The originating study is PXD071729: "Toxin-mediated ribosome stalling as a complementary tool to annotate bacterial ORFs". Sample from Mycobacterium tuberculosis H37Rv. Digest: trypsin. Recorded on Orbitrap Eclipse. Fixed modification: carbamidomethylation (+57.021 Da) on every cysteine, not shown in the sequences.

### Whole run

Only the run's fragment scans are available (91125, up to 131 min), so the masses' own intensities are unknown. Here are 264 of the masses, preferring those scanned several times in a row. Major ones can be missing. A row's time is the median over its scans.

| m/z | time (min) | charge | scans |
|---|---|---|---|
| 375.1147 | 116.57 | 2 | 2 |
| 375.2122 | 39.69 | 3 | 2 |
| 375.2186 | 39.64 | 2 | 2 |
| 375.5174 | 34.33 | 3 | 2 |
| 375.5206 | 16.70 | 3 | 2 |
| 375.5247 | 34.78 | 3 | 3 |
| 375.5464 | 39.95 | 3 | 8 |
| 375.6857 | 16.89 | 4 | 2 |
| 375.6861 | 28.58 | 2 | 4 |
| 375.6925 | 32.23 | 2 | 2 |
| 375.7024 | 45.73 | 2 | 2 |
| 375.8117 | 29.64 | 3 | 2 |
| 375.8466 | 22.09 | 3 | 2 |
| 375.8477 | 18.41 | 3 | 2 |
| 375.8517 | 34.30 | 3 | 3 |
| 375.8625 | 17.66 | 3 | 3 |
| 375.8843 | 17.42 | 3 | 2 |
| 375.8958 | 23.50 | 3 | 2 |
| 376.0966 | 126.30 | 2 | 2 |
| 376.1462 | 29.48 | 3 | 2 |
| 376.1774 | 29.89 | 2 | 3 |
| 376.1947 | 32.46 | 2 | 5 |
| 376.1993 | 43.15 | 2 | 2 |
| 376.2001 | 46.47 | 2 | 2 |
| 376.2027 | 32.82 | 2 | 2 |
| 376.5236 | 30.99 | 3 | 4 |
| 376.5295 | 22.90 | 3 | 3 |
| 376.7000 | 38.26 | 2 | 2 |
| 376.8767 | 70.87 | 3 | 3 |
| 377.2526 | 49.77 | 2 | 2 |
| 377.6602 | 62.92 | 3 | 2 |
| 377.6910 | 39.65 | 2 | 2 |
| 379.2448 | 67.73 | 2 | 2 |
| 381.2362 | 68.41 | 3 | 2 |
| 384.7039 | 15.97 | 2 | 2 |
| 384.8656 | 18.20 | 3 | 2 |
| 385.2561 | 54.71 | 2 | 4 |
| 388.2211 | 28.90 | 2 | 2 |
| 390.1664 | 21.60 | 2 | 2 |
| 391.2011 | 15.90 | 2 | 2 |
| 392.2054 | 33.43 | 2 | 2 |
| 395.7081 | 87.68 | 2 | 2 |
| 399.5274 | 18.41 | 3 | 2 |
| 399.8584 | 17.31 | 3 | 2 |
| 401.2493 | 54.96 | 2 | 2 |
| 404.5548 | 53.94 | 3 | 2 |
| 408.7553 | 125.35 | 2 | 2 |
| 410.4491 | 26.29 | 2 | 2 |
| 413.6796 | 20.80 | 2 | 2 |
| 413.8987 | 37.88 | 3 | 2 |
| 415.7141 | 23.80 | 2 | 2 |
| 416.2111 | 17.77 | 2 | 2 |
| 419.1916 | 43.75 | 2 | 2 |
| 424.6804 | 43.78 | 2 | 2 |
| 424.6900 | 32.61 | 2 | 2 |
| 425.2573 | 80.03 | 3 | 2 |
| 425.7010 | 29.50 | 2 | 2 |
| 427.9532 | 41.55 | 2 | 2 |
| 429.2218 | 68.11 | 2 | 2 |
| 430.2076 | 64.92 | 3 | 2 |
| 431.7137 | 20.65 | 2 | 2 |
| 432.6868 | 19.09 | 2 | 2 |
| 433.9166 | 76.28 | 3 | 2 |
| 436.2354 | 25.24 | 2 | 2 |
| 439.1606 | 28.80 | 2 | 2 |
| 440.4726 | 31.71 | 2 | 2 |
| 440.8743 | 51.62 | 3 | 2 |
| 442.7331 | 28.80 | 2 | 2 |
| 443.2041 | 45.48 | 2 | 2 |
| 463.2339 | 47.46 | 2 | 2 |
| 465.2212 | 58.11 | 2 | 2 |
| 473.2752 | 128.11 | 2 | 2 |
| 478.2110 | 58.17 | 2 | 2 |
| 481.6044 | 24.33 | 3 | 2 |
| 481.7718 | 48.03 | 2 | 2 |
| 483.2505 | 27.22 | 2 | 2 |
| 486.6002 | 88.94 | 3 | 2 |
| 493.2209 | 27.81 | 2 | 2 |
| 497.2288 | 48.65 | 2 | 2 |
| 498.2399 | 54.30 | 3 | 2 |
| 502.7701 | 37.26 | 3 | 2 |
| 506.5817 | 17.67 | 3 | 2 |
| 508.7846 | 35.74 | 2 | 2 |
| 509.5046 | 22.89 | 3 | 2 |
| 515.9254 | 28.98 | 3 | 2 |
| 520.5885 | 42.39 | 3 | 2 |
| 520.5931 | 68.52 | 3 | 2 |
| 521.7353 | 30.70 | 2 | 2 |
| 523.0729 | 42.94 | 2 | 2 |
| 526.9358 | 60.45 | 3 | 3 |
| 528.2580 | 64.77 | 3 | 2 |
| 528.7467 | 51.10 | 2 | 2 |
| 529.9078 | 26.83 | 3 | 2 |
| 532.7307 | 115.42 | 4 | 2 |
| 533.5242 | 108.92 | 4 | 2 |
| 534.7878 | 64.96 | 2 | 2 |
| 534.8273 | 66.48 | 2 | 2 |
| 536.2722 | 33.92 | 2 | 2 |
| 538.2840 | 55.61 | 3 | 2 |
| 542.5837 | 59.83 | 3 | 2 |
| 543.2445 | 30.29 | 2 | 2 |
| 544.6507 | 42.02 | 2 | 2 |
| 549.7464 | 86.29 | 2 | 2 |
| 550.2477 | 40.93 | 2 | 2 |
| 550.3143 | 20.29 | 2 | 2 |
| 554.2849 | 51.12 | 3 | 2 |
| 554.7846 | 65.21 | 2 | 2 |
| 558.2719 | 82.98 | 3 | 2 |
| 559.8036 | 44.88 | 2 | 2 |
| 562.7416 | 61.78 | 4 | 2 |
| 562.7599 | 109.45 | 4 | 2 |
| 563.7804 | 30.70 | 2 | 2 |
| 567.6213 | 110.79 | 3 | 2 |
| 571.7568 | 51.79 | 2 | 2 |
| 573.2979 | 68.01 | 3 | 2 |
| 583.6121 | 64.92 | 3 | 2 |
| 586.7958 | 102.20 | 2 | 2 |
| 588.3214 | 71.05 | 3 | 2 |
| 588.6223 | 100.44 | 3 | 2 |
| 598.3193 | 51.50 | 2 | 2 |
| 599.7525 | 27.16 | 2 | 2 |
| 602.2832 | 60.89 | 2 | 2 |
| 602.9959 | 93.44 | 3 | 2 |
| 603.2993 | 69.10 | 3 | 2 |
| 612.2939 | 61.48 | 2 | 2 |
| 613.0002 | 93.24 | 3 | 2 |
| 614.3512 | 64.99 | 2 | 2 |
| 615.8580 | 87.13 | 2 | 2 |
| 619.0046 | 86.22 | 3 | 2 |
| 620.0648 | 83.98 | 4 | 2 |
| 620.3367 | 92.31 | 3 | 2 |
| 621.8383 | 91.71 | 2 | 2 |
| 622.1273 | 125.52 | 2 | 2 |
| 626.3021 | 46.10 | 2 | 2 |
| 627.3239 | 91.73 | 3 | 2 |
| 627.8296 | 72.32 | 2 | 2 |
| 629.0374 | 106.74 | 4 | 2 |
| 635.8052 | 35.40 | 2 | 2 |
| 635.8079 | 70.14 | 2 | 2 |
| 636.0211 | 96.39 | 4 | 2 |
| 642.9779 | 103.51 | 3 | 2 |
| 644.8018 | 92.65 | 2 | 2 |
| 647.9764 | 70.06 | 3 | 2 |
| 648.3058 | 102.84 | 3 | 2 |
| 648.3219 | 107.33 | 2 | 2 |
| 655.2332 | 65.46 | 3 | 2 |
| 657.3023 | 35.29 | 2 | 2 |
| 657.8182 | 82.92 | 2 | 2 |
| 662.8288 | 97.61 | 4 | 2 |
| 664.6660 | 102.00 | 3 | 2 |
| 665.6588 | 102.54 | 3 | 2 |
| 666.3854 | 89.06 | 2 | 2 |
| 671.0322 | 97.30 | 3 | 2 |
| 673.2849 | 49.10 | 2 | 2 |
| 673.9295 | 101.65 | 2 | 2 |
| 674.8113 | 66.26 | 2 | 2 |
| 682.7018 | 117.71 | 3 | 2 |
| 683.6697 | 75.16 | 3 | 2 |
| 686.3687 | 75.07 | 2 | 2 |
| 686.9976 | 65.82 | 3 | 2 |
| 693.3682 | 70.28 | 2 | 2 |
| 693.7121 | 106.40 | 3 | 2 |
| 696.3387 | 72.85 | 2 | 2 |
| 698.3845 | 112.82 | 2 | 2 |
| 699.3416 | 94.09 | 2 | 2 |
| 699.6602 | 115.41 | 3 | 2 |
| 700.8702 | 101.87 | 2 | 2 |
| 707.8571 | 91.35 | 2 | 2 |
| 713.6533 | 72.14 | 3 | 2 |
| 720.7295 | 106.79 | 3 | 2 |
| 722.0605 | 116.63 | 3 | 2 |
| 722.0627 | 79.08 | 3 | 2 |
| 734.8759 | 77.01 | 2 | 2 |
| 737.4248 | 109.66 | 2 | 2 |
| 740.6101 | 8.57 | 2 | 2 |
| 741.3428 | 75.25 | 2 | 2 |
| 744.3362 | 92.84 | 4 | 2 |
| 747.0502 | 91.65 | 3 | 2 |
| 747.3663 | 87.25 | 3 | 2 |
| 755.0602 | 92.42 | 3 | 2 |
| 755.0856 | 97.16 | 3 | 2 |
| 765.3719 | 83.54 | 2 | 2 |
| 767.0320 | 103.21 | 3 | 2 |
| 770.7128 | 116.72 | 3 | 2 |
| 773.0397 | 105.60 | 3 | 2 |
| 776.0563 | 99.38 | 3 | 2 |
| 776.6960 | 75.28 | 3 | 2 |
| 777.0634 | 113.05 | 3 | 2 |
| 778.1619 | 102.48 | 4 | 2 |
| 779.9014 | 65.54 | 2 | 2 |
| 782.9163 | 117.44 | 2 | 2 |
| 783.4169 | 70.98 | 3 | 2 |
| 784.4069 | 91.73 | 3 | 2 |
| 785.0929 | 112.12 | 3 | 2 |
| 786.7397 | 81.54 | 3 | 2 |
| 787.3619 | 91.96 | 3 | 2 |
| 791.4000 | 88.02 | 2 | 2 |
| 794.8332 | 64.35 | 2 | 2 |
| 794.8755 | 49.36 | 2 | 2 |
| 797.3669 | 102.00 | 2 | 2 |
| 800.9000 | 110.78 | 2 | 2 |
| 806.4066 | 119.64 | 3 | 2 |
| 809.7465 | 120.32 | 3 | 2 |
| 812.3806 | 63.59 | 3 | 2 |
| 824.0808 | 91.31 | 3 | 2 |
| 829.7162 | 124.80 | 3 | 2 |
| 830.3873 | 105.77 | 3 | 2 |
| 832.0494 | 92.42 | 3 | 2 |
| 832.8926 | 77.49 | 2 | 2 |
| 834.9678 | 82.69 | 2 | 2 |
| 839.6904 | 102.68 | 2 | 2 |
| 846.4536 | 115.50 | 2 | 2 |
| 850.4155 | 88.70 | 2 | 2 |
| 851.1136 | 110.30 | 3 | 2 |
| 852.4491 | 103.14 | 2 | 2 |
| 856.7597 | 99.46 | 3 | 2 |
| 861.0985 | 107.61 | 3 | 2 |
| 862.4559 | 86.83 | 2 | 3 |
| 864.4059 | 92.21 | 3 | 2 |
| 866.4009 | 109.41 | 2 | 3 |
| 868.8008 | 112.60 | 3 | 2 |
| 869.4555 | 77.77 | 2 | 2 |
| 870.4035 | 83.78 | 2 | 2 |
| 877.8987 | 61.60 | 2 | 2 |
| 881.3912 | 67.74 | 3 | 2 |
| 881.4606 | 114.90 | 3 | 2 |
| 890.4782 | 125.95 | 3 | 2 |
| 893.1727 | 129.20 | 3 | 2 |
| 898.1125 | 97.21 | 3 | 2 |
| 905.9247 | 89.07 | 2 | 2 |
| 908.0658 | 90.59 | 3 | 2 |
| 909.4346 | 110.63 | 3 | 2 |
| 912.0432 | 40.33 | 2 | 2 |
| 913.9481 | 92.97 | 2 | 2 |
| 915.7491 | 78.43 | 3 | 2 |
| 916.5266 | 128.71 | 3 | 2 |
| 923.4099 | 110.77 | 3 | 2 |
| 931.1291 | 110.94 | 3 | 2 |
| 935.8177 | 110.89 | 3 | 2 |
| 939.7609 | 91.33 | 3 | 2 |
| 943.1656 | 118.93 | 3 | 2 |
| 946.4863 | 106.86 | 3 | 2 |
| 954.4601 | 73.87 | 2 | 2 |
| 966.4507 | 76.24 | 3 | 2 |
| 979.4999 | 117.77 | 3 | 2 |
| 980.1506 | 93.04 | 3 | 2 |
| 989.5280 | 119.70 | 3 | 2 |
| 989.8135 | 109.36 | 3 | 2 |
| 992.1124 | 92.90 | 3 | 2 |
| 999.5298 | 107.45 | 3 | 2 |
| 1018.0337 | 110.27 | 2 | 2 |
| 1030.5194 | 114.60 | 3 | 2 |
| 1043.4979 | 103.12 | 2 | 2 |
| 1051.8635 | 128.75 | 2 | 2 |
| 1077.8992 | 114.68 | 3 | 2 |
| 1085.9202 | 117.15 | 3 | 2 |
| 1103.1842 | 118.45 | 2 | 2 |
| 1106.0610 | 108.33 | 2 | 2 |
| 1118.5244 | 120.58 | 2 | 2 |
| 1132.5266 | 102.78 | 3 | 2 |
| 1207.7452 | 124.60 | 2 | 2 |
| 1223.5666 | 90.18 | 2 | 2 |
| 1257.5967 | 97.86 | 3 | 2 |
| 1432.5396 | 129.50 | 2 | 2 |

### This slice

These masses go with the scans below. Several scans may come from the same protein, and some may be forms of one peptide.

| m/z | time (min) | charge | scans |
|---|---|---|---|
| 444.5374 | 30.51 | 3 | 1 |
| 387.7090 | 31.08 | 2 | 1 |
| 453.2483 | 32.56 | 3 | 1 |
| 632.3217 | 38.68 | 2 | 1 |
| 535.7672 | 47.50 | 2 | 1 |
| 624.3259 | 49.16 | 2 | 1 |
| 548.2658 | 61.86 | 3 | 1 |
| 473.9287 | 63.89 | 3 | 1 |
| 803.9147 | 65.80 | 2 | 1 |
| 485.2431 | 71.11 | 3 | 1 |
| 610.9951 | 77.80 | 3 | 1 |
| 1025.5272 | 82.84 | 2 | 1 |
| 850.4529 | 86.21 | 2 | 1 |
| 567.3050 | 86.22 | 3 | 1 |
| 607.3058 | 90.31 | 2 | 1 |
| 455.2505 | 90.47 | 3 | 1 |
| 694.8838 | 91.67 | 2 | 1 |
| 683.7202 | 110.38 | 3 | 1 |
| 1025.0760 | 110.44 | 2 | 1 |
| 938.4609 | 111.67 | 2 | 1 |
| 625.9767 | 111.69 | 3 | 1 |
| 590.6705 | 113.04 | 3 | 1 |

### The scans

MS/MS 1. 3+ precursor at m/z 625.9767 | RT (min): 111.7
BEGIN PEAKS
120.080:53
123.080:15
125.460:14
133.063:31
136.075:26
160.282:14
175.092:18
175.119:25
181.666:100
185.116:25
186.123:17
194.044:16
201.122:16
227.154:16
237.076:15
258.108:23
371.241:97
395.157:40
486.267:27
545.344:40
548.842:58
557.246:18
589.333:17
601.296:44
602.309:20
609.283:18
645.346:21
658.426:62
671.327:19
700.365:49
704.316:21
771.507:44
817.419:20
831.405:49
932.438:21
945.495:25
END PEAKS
First choice: EAVEQFVELMVDDPVR, probability 99%
Protein: Conserved protein (Rv0825c, O53836)
Explained peaks: 120.080 immonium F, 175.119 y1, 186.123 y3++, 371.241 y3, 486.267 y4, 601.296 y5, 700.365 y6, 831.405 y7, 932.438 b8

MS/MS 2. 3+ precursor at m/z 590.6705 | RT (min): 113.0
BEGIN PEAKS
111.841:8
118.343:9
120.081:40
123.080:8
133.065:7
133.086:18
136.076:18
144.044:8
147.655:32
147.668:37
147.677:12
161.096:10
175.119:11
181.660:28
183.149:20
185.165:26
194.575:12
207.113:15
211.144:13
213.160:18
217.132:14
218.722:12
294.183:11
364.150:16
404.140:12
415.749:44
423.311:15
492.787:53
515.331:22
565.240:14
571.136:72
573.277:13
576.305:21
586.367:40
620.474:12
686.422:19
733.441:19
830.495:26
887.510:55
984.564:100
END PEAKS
First choice: IVSFEPLPGPFAVLQR, probability 99%
Protein: Conserved protein (Rv1513, P71792)
Explained peaks: 120.081 immonium F, 175.119 y1, 183.149 int. PL-CO, 185.165 a2, 211.144 int. PL, 213.160 b2, 364.150 int. SFE, 415.749 y7++, 492.787 y9++, 515.331 y4, 576.305 b5, 586.367 y5, 733.441 y6, 830.495 y7, 887.510 y8, 984.564 y9

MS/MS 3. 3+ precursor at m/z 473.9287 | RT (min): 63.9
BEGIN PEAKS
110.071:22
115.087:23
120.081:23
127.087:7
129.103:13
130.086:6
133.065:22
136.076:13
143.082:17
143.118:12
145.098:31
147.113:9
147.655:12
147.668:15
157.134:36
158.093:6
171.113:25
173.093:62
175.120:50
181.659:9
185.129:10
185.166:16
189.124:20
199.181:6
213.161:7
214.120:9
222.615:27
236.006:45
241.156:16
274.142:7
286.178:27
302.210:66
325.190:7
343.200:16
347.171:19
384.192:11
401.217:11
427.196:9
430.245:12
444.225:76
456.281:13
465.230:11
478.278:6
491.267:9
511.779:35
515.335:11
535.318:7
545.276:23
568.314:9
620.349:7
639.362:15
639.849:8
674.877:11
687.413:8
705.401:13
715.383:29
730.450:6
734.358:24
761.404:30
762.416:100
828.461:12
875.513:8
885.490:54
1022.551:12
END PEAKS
First choice: AAAALHGLGITPGDR, probability 99%
Protein: Salicyl-AMP ligase / salicyl-S-ArCP synthetase (mbtA, P71716)
Explained peaks: 110.071 immonium H, 115.087 a2, 143.082 b2, 143.118 int. GL-CO, 157.134 int. AL-CO, 158.093 y1-NH3, 171.113 int. GL, 175.120 y1, 185.129 int. AL, 214.120 b3, 222.615 y4++, 347.171 y3, 427.196 y4-NH3, 444.225 y4, 511.779 y10++, 545.276 y5, 568.314 y11++, 639.362 y13++, 674.877 y14++, 705.401 b8, 715.383 y7, 762.416 b9, 828.461 y8, 875.513 b10, 885.490 y9, 1022.551 y10

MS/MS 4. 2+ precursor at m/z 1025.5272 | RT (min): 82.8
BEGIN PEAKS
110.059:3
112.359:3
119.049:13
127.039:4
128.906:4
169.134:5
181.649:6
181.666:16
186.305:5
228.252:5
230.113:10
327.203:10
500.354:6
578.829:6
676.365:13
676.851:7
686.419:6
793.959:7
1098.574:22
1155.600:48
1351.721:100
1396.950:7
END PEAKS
First choice: IVNADGEPVGPGEEGELLVR, probability 90%
Protein: Salicyl-AMP ligase / salicyl-S-ArCP synthetase (mbtA, P71716)
Explained peaks: 327.203 b3, 500.354 y4, 676.365 y13++, 686.419 y6, 1098.574 y10, 1155.600 y11, 1351.721 y13

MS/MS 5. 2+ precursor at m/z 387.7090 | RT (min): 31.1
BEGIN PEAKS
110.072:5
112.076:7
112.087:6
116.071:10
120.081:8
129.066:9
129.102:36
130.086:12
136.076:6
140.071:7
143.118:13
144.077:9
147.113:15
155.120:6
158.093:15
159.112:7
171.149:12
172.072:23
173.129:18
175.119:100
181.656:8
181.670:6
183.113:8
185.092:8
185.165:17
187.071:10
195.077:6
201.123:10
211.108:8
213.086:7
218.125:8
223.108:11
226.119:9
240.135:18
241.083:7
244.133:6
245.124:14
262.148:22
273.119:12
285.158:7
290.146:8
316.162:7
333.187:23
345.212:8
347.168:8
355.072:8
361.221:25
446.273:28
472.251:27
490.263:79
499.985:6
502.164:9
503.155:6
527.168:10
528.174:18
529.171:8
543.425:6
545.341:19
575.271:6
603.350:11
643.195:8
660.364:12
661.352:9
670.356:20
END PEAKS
First choice: NGIEVSR, probability 99%
Protein: Conserved protein (Rv1513, P71792)
Explained peaks: 112.087 immonium R-NH3, 144.077 a2, 158.093 y1-NH3, 172.072 b2, 175.119 y1, 245.124 y2-NH3, 262.148 y2, 285.158 b3, 361.221 y3, 472.251 y4-H2O, 490.263 y4, 603.350 y5, 660.364 y6

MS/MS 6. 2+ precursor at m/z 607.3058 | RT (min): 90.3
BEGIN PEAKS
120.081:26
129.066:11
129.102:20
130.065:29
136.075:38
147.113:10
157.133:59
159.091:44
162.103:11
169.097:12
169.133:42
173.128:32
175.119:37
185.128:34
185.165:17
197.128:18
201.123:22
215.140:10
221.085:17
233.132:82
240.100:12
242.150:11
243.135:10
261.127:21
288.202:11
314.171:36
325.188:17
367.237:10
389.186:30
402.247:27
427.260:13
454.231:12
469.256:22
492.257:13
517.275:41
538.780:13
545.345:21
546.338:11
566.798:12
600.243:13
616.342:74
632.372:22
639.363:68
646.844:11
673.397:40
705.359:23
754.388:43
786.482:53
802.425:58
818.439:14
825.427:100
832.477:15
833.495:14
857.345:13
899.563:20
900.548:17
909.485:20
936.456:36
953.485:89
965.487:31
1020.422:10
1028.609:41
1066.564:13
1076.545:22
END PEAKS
First choice: M(ox)LQADGIFFR, probability 99%
Protein: Conserved protein (Rv1513, P71792)
Explained peaks: 120.081 immonium F, 175.119 y1, 197.128 b2-CH4SO, 233.132 a2, 261.127 b2, 325.188 b3-CH4SO, 389.186 b3, 469.256 y3, 639.363 y5, 754.388 y6, 825.427 y7, 936.456 y8-NH3, 953.485 y8, 1066.564 y9
Likely also present: AIEILQTGVIR (2+), giving 185.128 b2, 288.202 y2, 314.171 b3, 545.345 y5, 673.397 y6, 786.482 y7, 899.563 y8, 1028.609 y9

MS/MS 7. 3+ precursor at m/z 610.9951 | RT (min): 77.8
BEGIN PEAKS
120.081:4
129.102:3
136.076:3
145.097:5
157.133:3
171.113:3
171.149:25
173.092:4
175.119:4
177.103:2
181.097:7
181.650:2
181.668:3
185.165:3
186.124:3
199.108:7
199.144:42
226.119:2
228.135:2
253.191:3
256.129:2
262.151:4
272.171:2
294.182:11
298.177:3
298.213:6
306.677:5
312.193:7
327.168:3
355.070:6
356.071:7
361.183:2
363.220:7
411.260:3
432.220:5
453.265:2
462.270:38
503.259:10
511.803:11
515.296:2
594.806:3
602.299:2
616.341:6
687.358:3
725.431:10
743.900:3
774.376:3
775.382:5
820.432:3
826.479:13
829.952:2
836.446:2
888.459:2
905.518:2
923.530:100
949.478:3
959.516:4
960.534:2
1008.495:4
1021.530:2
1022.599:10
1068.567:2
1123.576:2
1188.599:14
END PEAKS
First choice: TATAIGKPAAEGFLAAADR, probability 99%
Protein: Haloacid dehalogenase-like hydrolase domain-containing protein 2 (Rv1225c, O33221)
Explained peaks: 120.081 immonium F, 145.097 a2, 173.092 b2, 175.119 y1, 181.097 y3++, 256.129 b3-H2O, 327.168 b4-H2O, 361.183 y3, 432.220 y4, 503.259 y5, 594.806 y12++, 616.341 y6, 687.358 y14++, 743.900 y15++, 820.432 y8, 829.952 y17++, 949.478 y9, 1068.567 b12, 1188.599 y12
Likely also present: VVVPTLPTAAPR (2+), giving 199.144 b2, 272.171 y2, 298.213 b3, 515.296 y5, 725.431 y7, 826.479 y8, 923.530 y9, 1022.599 y10

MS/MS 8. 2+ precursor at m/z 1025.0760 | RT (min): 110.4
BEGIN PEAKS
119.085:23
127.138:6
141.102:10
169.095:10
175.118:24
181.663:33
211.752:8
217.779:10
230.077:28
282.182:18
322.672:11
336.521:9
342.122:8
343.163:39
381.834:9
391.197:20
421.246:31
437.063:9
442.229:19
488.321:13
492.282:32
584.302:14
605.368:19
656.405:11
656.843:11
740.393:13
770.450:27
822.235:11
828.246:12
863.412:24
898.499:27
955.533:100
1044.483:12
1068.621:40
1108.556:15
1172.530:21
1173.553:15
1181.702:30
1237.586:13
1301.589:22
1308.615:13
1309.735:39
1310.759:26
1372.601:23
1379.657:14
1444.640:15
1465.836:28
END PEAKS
First choice: DNLVAAGVQLLGGAGGPALTVR, probability 99%
Protein: Conserved protein (Rv0825c, O53836)
Explained peaks: 141.102 int. PA-CO, 169.095 int. PA, 175.118 y1, 230.077 b2, 282.182 int. PAL, 343.163 b3, 442.229 b4, 488.321 y4, 584.302 b6, 656.405 y6, 740.393 b8, 770.450 y8, 898.499 y10, 955.533 y11, 1068.621 y12, 1181.702 y13, 1309.735 y14, 1465.836 y16

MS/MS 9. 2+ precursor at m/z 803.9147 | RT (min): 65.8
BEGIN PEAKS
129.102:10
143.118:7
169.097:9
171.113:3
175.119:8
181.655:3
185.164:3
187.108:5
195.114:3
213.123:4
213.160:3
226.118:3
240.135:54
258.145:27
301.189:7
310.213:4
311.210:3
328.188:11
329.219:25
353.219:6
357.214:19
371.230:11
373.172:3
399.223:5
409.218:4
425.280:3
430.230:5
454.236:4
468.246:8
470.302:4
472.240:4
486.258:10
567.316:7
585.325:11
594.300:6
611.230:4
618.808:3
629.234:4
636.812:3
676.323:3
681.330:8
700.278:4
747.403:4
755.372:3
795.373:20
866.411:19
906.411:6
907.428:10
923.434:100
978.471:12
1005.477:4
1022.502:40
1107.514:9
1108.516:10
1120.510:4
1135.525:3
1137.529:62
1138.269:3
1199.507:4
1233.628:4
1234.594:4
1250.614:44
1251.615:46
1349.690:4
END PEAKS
First choice: VSAVLDVGANSGQYAR, probability 99%
Protein: Conserved protein (Rv1513, P71792)
Explained peaks: 143.118 int. AV-CO, 169.097 b2-H2O, 171.113 int. AV, 175.119 y1, 185.164 int. VL-CO, 187.108 b2, 213.160 int. VL, 240.135 b3-H2O, 258.145 b3, 328.188 int. VLD, 329.219 a4, 357.214 b4, 371.230 int. SAVL, 399.223 int. AVLD, 409.218 y3, 470.302 b5, 567.316 b6-H2O, 585.325 b6, 594.300 y5, 681.330 y6, 795.373 y7, 866.411 y8, 906.411 y9-NH3, 923.434 y9, 1005.477 y10-NH3, 1022.502 y10, 1120.510 y11-NH3, 1137.529 y11, 1250.614 y12, 1251.615 y12 M+1, 1349.690 y13

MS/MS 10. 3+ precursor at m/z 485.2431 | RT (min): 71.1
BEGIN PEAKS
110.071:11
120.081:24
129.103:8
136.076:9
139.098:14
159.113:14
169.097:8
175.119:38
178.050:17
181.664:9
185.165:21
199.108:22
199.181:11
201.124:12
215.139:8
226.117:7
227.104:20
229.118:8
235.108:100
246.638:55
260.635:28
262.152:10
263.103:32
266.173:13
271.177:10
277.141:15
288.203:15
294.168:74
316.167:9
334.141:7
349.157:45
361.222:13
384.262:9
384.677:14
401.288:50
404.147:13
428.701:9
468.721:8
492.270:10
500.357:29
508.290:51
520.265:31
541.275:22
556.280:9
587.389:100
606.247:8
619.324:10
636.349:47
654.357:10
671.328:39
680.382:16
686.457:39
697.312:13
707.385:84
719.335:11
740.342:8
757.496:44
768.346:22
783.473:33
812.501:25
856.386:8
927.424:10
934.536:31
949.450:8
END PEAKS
First choice: none found

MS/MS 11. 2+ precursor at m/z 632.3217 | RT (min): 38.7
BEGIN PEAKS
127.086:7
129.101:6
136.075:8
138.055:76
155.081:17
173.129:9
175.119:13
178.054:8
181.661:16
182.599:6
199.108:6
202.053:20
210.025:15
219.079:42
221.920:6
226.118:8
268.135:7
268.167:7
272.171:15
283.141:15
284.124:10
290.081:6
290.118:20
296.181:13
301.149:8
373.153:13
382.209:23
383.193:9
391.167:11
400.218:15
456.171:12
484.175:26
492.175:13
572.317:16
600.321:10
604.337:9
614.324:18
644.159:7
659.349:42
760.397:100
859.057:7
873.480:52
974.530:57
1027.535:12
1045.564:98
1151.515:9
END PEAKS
First choice: AM(ox)ATLTSAQTPR, probability 99%
Protein: Conserved protein (Rv0825c, O53836)
Explained peaks: 155.081 b2-CH4SO, 175.119 y1, 199.108 int. TP, 219.079 b2, 226.118 b3-CH4SO, 272.171 y2, 283.141 int. AQT-H2O, 290.118 b3, 301.149 int. AQT, 373.153 b4-H2O, 391.167 b4, 572.317 y5, 600.321 p-CH4SO++, 659.349 y6, 760.397 y7, 873.480 y8, 974.530 y9, 1045.564 y10

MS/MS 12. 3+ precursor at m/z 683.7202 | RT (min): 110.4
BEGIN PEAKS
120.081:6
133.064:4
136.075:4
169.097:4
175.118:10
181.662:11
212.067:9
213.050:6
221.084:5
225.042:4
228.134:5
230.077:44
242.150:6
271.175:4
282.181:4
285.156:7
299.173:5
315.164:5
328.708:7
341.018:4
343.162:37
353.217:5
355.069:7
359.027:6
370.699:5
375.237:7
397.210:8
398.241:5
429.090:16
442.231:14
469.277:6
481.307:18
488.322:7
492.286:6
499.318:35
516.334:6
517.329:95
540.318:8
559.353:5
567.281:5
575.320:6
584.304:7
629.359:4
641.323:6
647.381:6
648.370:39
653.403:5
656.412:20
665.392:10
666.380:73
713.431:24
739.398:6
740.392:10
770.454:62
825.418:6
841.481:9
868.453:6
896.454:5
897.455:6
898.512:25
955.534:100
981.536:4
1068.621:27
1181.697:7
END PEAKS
Same neutral mass as scan 8, at another charge and at about the same time. The peaks in common include that scan's y1, y4, y6, y8, y10, y11, y12 and y13.
First choice: DNLVAAGVQLLGGAGGPALTVR, probability 99%
Protein: Conserved protein (Rv0825c, O53836)
Explained peaks: 169.097 int. PA, 175.118 y1, 212.067 b2-H2O, 213.050 b2-NH3, 228.134 int. NL, 230.077 b2, 242.150 int. QL, 271.175 y5-H2O++, 282.181 int. PAL, 285.156 int. GVQ, 299.173 int. VAAG, 315.164 a3, 328.708 y6++, 343.162 b3, 375.237 y3, 398.241 int. NLVA, 442.231 b4, 488.322 y4, 559.353 y5, 567.281 b6-NH3, 584.304 b6, 641.323 b7, 656.412 y6, 713.431 y7, 740.392 b8, 770.454 y8, 841.481 y9, 868.453 b9, 898.512 y10, 955.534 y11, 981.536 b10, 1068.621 y12, 1181.697 y13

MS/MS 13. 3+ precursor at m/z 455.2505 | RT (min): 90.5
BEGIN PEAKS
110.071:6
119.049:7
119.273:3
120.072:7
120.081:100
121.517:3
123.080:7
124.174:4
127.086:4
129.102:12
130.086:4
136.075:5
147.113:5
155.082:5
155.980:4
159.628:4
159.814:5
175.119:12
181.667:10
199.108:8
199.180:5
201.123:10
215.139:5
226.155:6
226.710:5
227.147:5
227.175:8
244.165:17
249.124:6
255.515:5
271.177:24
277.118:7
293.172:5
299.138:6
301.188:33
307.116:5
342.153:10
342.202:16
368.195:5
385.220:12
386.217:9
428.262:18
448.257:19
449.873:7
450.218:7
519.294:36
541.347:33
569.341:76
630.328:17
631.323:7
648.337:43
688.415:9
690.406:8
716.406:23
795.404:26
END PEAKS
First choice: LRDALFEAFGPK, probability 99%
Protein: Protein translocase subunit SecF (secF, P9WGN9)
Explained peaks: 120.081 immonium F, 127.086 b2-NH3++, 129.102 y1-H2O, 130.086 y1-NH3, 147.113 y1, 155.082 int. GP, 226.155 y2-H2O, 244.165 y2, 249.124 int. FE-CO, 277.118 int. FE, 301.188 y3, 368.195 b3-NH3, 385.220 b3, 448.257 y4, 519.294 y5, 541.347 a5, 569.341 b5, 630.328 y6-H2O, 648.337 y6, 688.415 a6, 716.406 b6, 795.404 y7

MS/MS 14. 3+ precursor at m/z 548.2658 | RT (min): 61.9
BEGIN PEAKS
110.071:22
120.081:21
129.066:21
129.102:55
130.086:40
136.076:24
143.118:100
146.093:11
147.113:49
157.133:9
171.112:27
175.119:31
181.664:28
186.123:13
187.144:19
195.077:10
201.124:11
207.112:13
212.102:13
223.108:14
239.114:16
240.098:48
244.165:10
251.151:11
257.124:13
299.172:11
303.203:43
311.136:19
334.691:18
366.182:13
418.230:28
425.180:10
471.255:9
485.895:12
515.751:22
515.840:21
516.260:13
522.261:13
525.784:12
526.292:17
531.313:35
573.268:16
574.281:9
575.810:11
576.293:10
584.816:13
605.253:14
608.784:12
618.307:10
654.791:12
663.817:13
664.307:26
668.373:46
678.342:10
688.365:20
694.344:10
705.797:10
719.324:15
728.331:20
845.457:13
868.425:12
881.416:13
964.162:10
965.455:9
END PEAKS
First choice: no confident match

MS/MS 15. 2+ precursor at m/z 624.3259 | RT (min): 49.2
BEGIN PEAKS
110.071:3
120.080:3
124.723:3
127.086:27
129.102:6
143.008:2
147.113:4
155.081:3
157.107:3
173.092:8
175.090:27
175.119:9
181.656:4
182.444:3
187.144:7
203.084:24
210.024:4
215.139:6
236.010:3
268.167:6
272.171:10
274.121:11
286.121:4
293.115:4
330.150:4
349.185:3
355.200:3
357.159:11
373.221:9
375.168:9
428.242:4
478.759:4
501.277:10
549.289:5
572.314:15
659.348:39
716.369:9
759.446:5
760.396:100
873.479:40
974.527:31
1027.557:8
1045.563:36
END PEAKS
Against scan 11, this peptide measures about 15.99 Da lighter. Recurring here: scan 11's y1, y2, y5, y6, y7, y8, y9 and y10. Shifted by that mass: that scan's b2 to 203.084, b3 to 274.121, b4 to 375.168.
First choice: AMATLTSAQTPR, probability 99%
Protein: Conserved protein (Rv0825c, O53836)
Explained peaks: 155.081 int. AT-H2O, 157.107 y1-H2O, 173.092 int. AT, 175.090 a2, 175.119 y1, 187.144 int. TL-CO, 203.084 b2, 215.139 int. TL, 272.171 y2, 274.121 b3, 357.159 b4-H2O, 373.221 y3, 375.168 b4, 428.242 y8-H2O++, 478.759 y9-H2O++, 501.277 y4, 572.314 y5, 659.348 y6, 760.396 y7, 873.479 y8, 974.527 y9, 1027.557 y10-H2O, 1045.563 y10

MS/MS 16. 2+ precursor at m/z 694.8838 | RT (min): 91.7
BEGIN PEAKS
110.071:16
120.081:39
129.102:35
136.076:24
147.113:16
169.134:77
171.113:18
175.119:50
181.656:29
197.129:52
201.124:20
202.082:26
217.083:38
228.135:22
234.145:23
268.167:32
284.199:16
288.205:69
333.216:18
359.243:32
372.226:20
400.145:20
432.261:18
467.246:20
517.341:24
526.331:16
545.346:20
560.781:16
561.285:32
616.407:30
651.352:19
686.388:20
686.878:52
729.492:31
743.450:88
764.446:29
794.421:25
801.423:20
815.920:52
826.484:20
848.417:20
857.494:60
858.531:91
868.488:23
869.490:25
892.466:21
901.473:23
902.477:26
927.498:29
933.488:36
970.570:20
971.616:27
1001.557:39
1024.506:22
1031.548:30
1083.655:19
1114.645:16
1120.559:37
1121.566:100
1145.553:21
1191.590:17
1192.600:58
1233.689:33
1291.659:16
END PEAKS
First choice: TDSNIEIVALVSK, probability 99%
Protein: Conserved protein (Rv1366A, V5QQR7)
Explained peaks: 129.102 y1-H2O, 147.113 y1, 217.083 b2, 234.145 y2, 333.216 y3, 400.145 b4-H2O, 517.341 y5, 616.407 y6, 729.492 y7, 858.531 y8, 971.616 y9

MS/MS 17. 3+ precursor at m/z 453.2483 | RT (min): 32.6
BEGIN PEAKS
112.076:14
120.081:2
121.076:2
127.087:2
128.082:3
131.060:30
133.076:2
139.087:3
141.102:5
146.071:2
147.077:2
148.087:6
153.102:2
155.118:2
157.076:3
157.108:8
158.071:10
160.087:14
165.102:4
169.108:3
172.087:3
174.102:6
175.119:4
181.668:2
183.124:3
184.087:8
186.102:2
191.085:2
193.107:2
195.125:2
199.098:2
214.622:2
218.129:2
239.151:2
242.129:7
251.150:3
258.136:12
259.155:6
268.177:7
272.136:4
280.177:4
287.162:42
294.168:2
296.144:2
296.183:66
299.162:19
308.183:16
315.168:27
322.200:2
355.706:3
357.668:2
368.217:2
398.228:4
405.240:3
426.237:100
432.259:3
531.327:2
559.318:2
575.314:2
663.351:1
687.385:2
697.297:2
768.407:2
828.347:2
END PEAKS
First choice: RRDDGNLVVTGR, probability 99%
Protein: Salicyl-AMP ligase / salicyl-S-ArCP synthetase (mbtA, P71716)
Explained peaks: 157.108 b2++, 175.119 y1, 214.622 b3++, 272.136 b4++, 296.183 b2-NH3, 357.668 b6++, 432.259 y4, 531.327 y5, 697.297 b6-NH3

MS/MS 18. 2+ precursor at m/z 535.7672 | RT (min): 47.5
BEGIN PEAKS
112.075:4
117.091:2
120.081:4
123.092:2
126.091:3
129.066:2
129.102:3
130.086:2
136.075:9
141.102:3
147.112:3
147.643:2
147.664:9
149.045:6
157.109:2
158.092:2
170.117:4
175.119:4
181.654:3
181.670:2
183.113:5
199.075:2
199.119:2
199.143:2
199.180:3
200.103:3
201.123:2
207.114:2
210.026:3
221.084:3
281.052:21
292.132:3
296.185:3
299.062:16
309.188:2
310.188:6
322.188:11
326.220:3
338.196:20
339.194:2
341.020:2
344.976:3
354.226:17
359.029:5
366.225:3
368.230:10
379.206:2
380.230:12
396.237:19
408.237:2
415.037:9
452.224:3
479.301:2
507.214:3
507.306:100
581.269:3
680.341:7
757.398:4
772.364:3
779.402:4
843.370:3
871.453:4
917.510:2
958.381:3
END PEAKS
First choice: AGYVVEYNR, probability 90%
Protein: Conserved protein (Rv1366A, V5QQR7)
Explained peaks: 129.066 b2, 136.075 immonium Y, 157.109 y1-H2O, 158.092 y1-NH3, 175.119 y1, 292.132 b3, 452.224 y3, 581.269 y4, 680.341 y5, 779.402 y6

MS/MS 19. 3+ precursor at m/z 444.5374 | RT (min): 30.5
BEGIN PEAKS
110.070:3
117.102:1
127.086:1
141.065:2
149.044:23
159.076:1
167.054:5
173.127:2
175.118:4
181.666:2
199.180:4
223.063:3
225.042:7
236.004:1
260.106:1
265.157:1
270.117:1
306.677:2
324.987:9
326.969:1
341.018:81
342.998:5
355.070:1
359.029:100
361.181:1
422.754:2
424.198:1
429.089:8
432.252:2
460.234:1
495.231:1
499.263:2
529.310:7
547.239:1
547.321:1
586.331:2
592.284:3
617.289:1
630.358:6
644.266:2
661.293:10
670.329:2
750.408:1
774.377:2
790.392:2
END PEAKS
First choice: GESEHSIPAGPHN, probability 90%
Protein: Conserved protein (Rv0825c, O53836)
Explained peaks: 110.070 immonium H, 159.076 a2, 270.117 y2, 424.198 y4, 495.231 y5, 592.284 y6, 774.377 y8-H2O

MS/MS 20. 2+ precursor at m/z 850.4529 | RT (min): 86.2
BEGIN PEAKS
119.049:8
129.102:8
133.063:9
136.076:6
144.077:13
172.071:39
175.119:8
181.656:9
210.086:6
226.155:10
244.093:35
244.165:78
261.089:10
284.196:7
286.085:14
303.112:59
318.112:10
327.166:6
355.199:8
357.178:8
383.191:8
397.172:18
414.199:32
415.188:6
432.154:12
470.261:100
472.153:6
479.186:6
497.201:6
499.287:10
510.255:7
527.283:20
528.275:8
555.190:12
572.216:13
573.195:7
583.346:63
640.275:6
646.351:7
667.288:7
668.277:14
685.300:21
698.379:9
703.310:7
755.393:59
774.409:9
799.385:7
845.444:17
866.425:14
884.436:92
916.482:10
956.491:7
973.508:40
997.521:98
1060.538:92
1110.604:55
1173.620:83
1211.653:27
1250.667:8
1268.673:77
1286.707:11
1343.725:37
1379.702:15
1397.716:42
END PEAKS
First choice: DQLGIISGAAQSEALAR, probability 99%
Protein: Glycerol kinase (glpK, P9WPK1)
Explained peaks: 175.119 y1, 244.093 b2, 284.196 int. LGI, 357.178 b3, 397.172 b4-NH3, 414.199 b4, 499.287 a5, 510.255 b5-NH3, 527.283 b5, 646.351 y6, 774.409 y7, 845.444 y8, 916.482 y9, 973.508 y10, 1060.538 y11, 1173.620 y12, 1286.707 y13, 1343.725 y14
Likely also present: NGMEGTLIEGDLPEPK (2+), giving 172.071 b2, 244.165 y2, 303.112 b3, 432.154 b4, 470.261 y4, 583.346 y5, 703.310 b7, 755.393 y7, 884.436 y8, 997.521 y9, 1110.604 y10, 1211.653 y11, 1268.673 y12, 1397.716 y13

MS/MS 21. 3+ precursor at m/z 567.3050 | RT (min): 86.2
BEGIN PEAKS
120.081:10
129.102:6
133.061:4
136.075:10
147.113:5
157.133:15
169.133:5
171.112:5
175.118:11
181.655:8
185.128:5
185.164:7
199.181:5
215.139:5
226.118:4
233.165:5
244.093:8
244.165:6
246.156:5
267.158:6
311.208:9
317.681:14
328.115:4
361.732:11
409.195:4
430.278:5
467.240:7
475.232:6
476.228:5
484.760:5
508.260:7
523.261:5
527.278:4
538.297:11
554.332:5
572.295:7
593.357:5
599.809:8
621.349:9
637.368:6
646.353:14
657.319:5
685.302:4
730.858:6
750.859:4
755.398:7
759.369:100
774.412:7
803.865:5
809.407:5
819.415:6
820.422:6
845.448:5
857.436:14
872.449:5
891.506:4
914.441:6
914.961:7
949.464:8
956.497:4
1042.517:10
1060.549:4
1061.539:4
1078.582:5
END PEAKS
The same neutral mass as scan 20, in a different charge state and at about the same time. Shared peaks include scan 20's b2, b5, y1, y6, y7 and y8.
First choice: DQLGIISGAAQSEALAR, probability 90%
Protein: Glycerol kinase (glpK, P9WPK1)
Explained peaks: 175.118 y1, 244.093 b2, 246.156 y2, 430.278 y4, 527.278 b5, 646.353 y6, 774.412 y7, 845.448 y8
Likely also present: RHDVLPDDLVYLSR (3+), giving 409.195 b3, 508.260 b4, 538.297 y4, 621.349 b5, 637.368 y5, 1061.539 b9

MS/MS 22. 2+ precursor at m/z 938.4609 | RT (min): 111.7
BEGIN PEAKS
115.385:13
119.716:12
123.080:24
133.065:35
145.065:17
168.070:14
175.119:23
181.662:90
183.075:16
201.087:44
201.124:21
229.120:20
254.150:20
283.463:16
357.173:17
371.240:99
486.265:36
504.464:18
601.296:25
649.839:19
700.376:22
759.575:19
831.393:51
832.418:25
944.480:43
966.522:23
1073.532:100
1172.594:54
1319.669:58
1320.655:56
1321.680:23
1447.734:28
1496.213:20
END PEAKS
The same neutral mass as scan 1, at another charge and at about the same time. The peaks in common include scan 1's y1, y3, y4, y5, y6 and y7.
First choice: EAVEQFVELMVDDPVR, probability 99%
Protein: Conserved protein (Rv0825c, O53836)
Explained peaks: 175.119 y1, 183.075 b2-H2O, 201.087 b2, 201.124 int. VE-CO, 229.120 int. VE, 371.240 y3, 486.265 y4, 601.296 y5, 700.376 y6, 831.393 y7, 944.480 y8, 1073.532 y9, 1172.594 y10, 1319.669 y11, 1447.734 y12

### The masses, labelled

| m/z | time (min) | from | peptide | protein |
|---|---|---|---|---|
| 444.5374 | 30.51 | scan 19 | GESEHSIPAGPHN | Conserved protein (O53836) |
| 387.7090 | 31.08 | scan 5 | NGIEVSR | Conserved protein (P71792) |
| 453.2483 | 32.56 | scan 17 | RRDDGNLVVTGR | mbtA |
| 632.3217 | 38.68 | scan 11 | AM(ox)ATLTSAQTPR | Conserved protein (O53836) |
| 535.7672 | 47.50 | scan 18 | AGYVVEYNR | Conserved protein (V5QQR7) |
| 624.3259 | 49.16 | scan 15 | AMATLTSAQTPR | Conserved protein (O53836) |
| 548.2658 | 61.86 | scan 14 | unknown | - |
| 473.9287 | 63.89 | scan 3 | AAAALHGLGITPGDR | mbtA |
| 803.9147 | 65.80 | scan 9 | VSAVLDVGANSGQYAR | Conserved protein (P71792) |
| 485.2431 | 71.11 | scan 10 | unknown | - |
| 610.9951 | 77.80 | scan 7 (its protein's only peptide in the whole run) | TATAIGKPAAEGFLAAADR | Haloacid dehalogenase-like hydrolase domain-containing protein 2 (O33221) (rests on one peptide) |
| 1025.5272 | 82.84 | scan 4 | IVNADGEPVGPGEEGELLVR | mbtA |
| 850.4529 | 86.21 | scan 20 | DQLGIISGAAQSEALAR | glpK |
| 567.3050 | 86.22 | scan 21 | DQLGIISGAAQSEALAR | glpK |
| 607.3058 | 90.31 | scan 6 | M(ox)LQADGIFFR | Conserved protein (P71792) |
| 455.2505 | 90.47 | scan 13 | LRDALFEAFGPK | secF |
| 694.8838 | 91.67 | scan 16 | TDSNIEIVALVSK | Conserved protein (V5QQR7) |
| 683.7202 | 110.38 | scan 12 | DNLVAAGVQLLGGAGGPALTVR | Conserved protein (O53836) |
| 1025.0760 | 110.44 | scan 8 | DNLVAAGVQLLGGAGGPALTVR | Conserved protein (O53836) |
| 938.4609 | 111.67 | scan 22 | EAVEQFVELMVDDPVR | Conserved protein (O53836) |
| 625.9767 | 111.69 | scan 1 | EAVEQFVELMVDDPVR | Conserved protein (O53836) |
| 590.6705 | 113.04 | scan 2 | IVSFEPLPGPFAVLQR | Conserved protein (P71792) |

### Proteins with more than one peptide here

- Scans 1, 8, 11, 12, 15, 19 and 22: 4 peptides of Conserved protein (Rv0825c, O53836). These scans cover residues 24-45, 80-107 and 201-213 of its 213 residues.
- Scans 2, 5, 6 and 9: 4 peptides of Conserved protein (Rv1513, P71792). These scans cover residues 14-20, 40-55, 66-81 and 231-240 of its 243 residues.
- Scans 3, 4 and 17: 3 peptides of Salicyl-AMP ligase / salicyl-S-ArCP synthetase (mbtA, P71716). These scans cover residues 83-97, 388-407 and 440-451 of its 565 residues.
- Scans 16 and 18: 2 peptides of Conserved protein (Rv1366A, V5QQR7). These scans cover residues 13-21 and 49-61 of its 86 residues.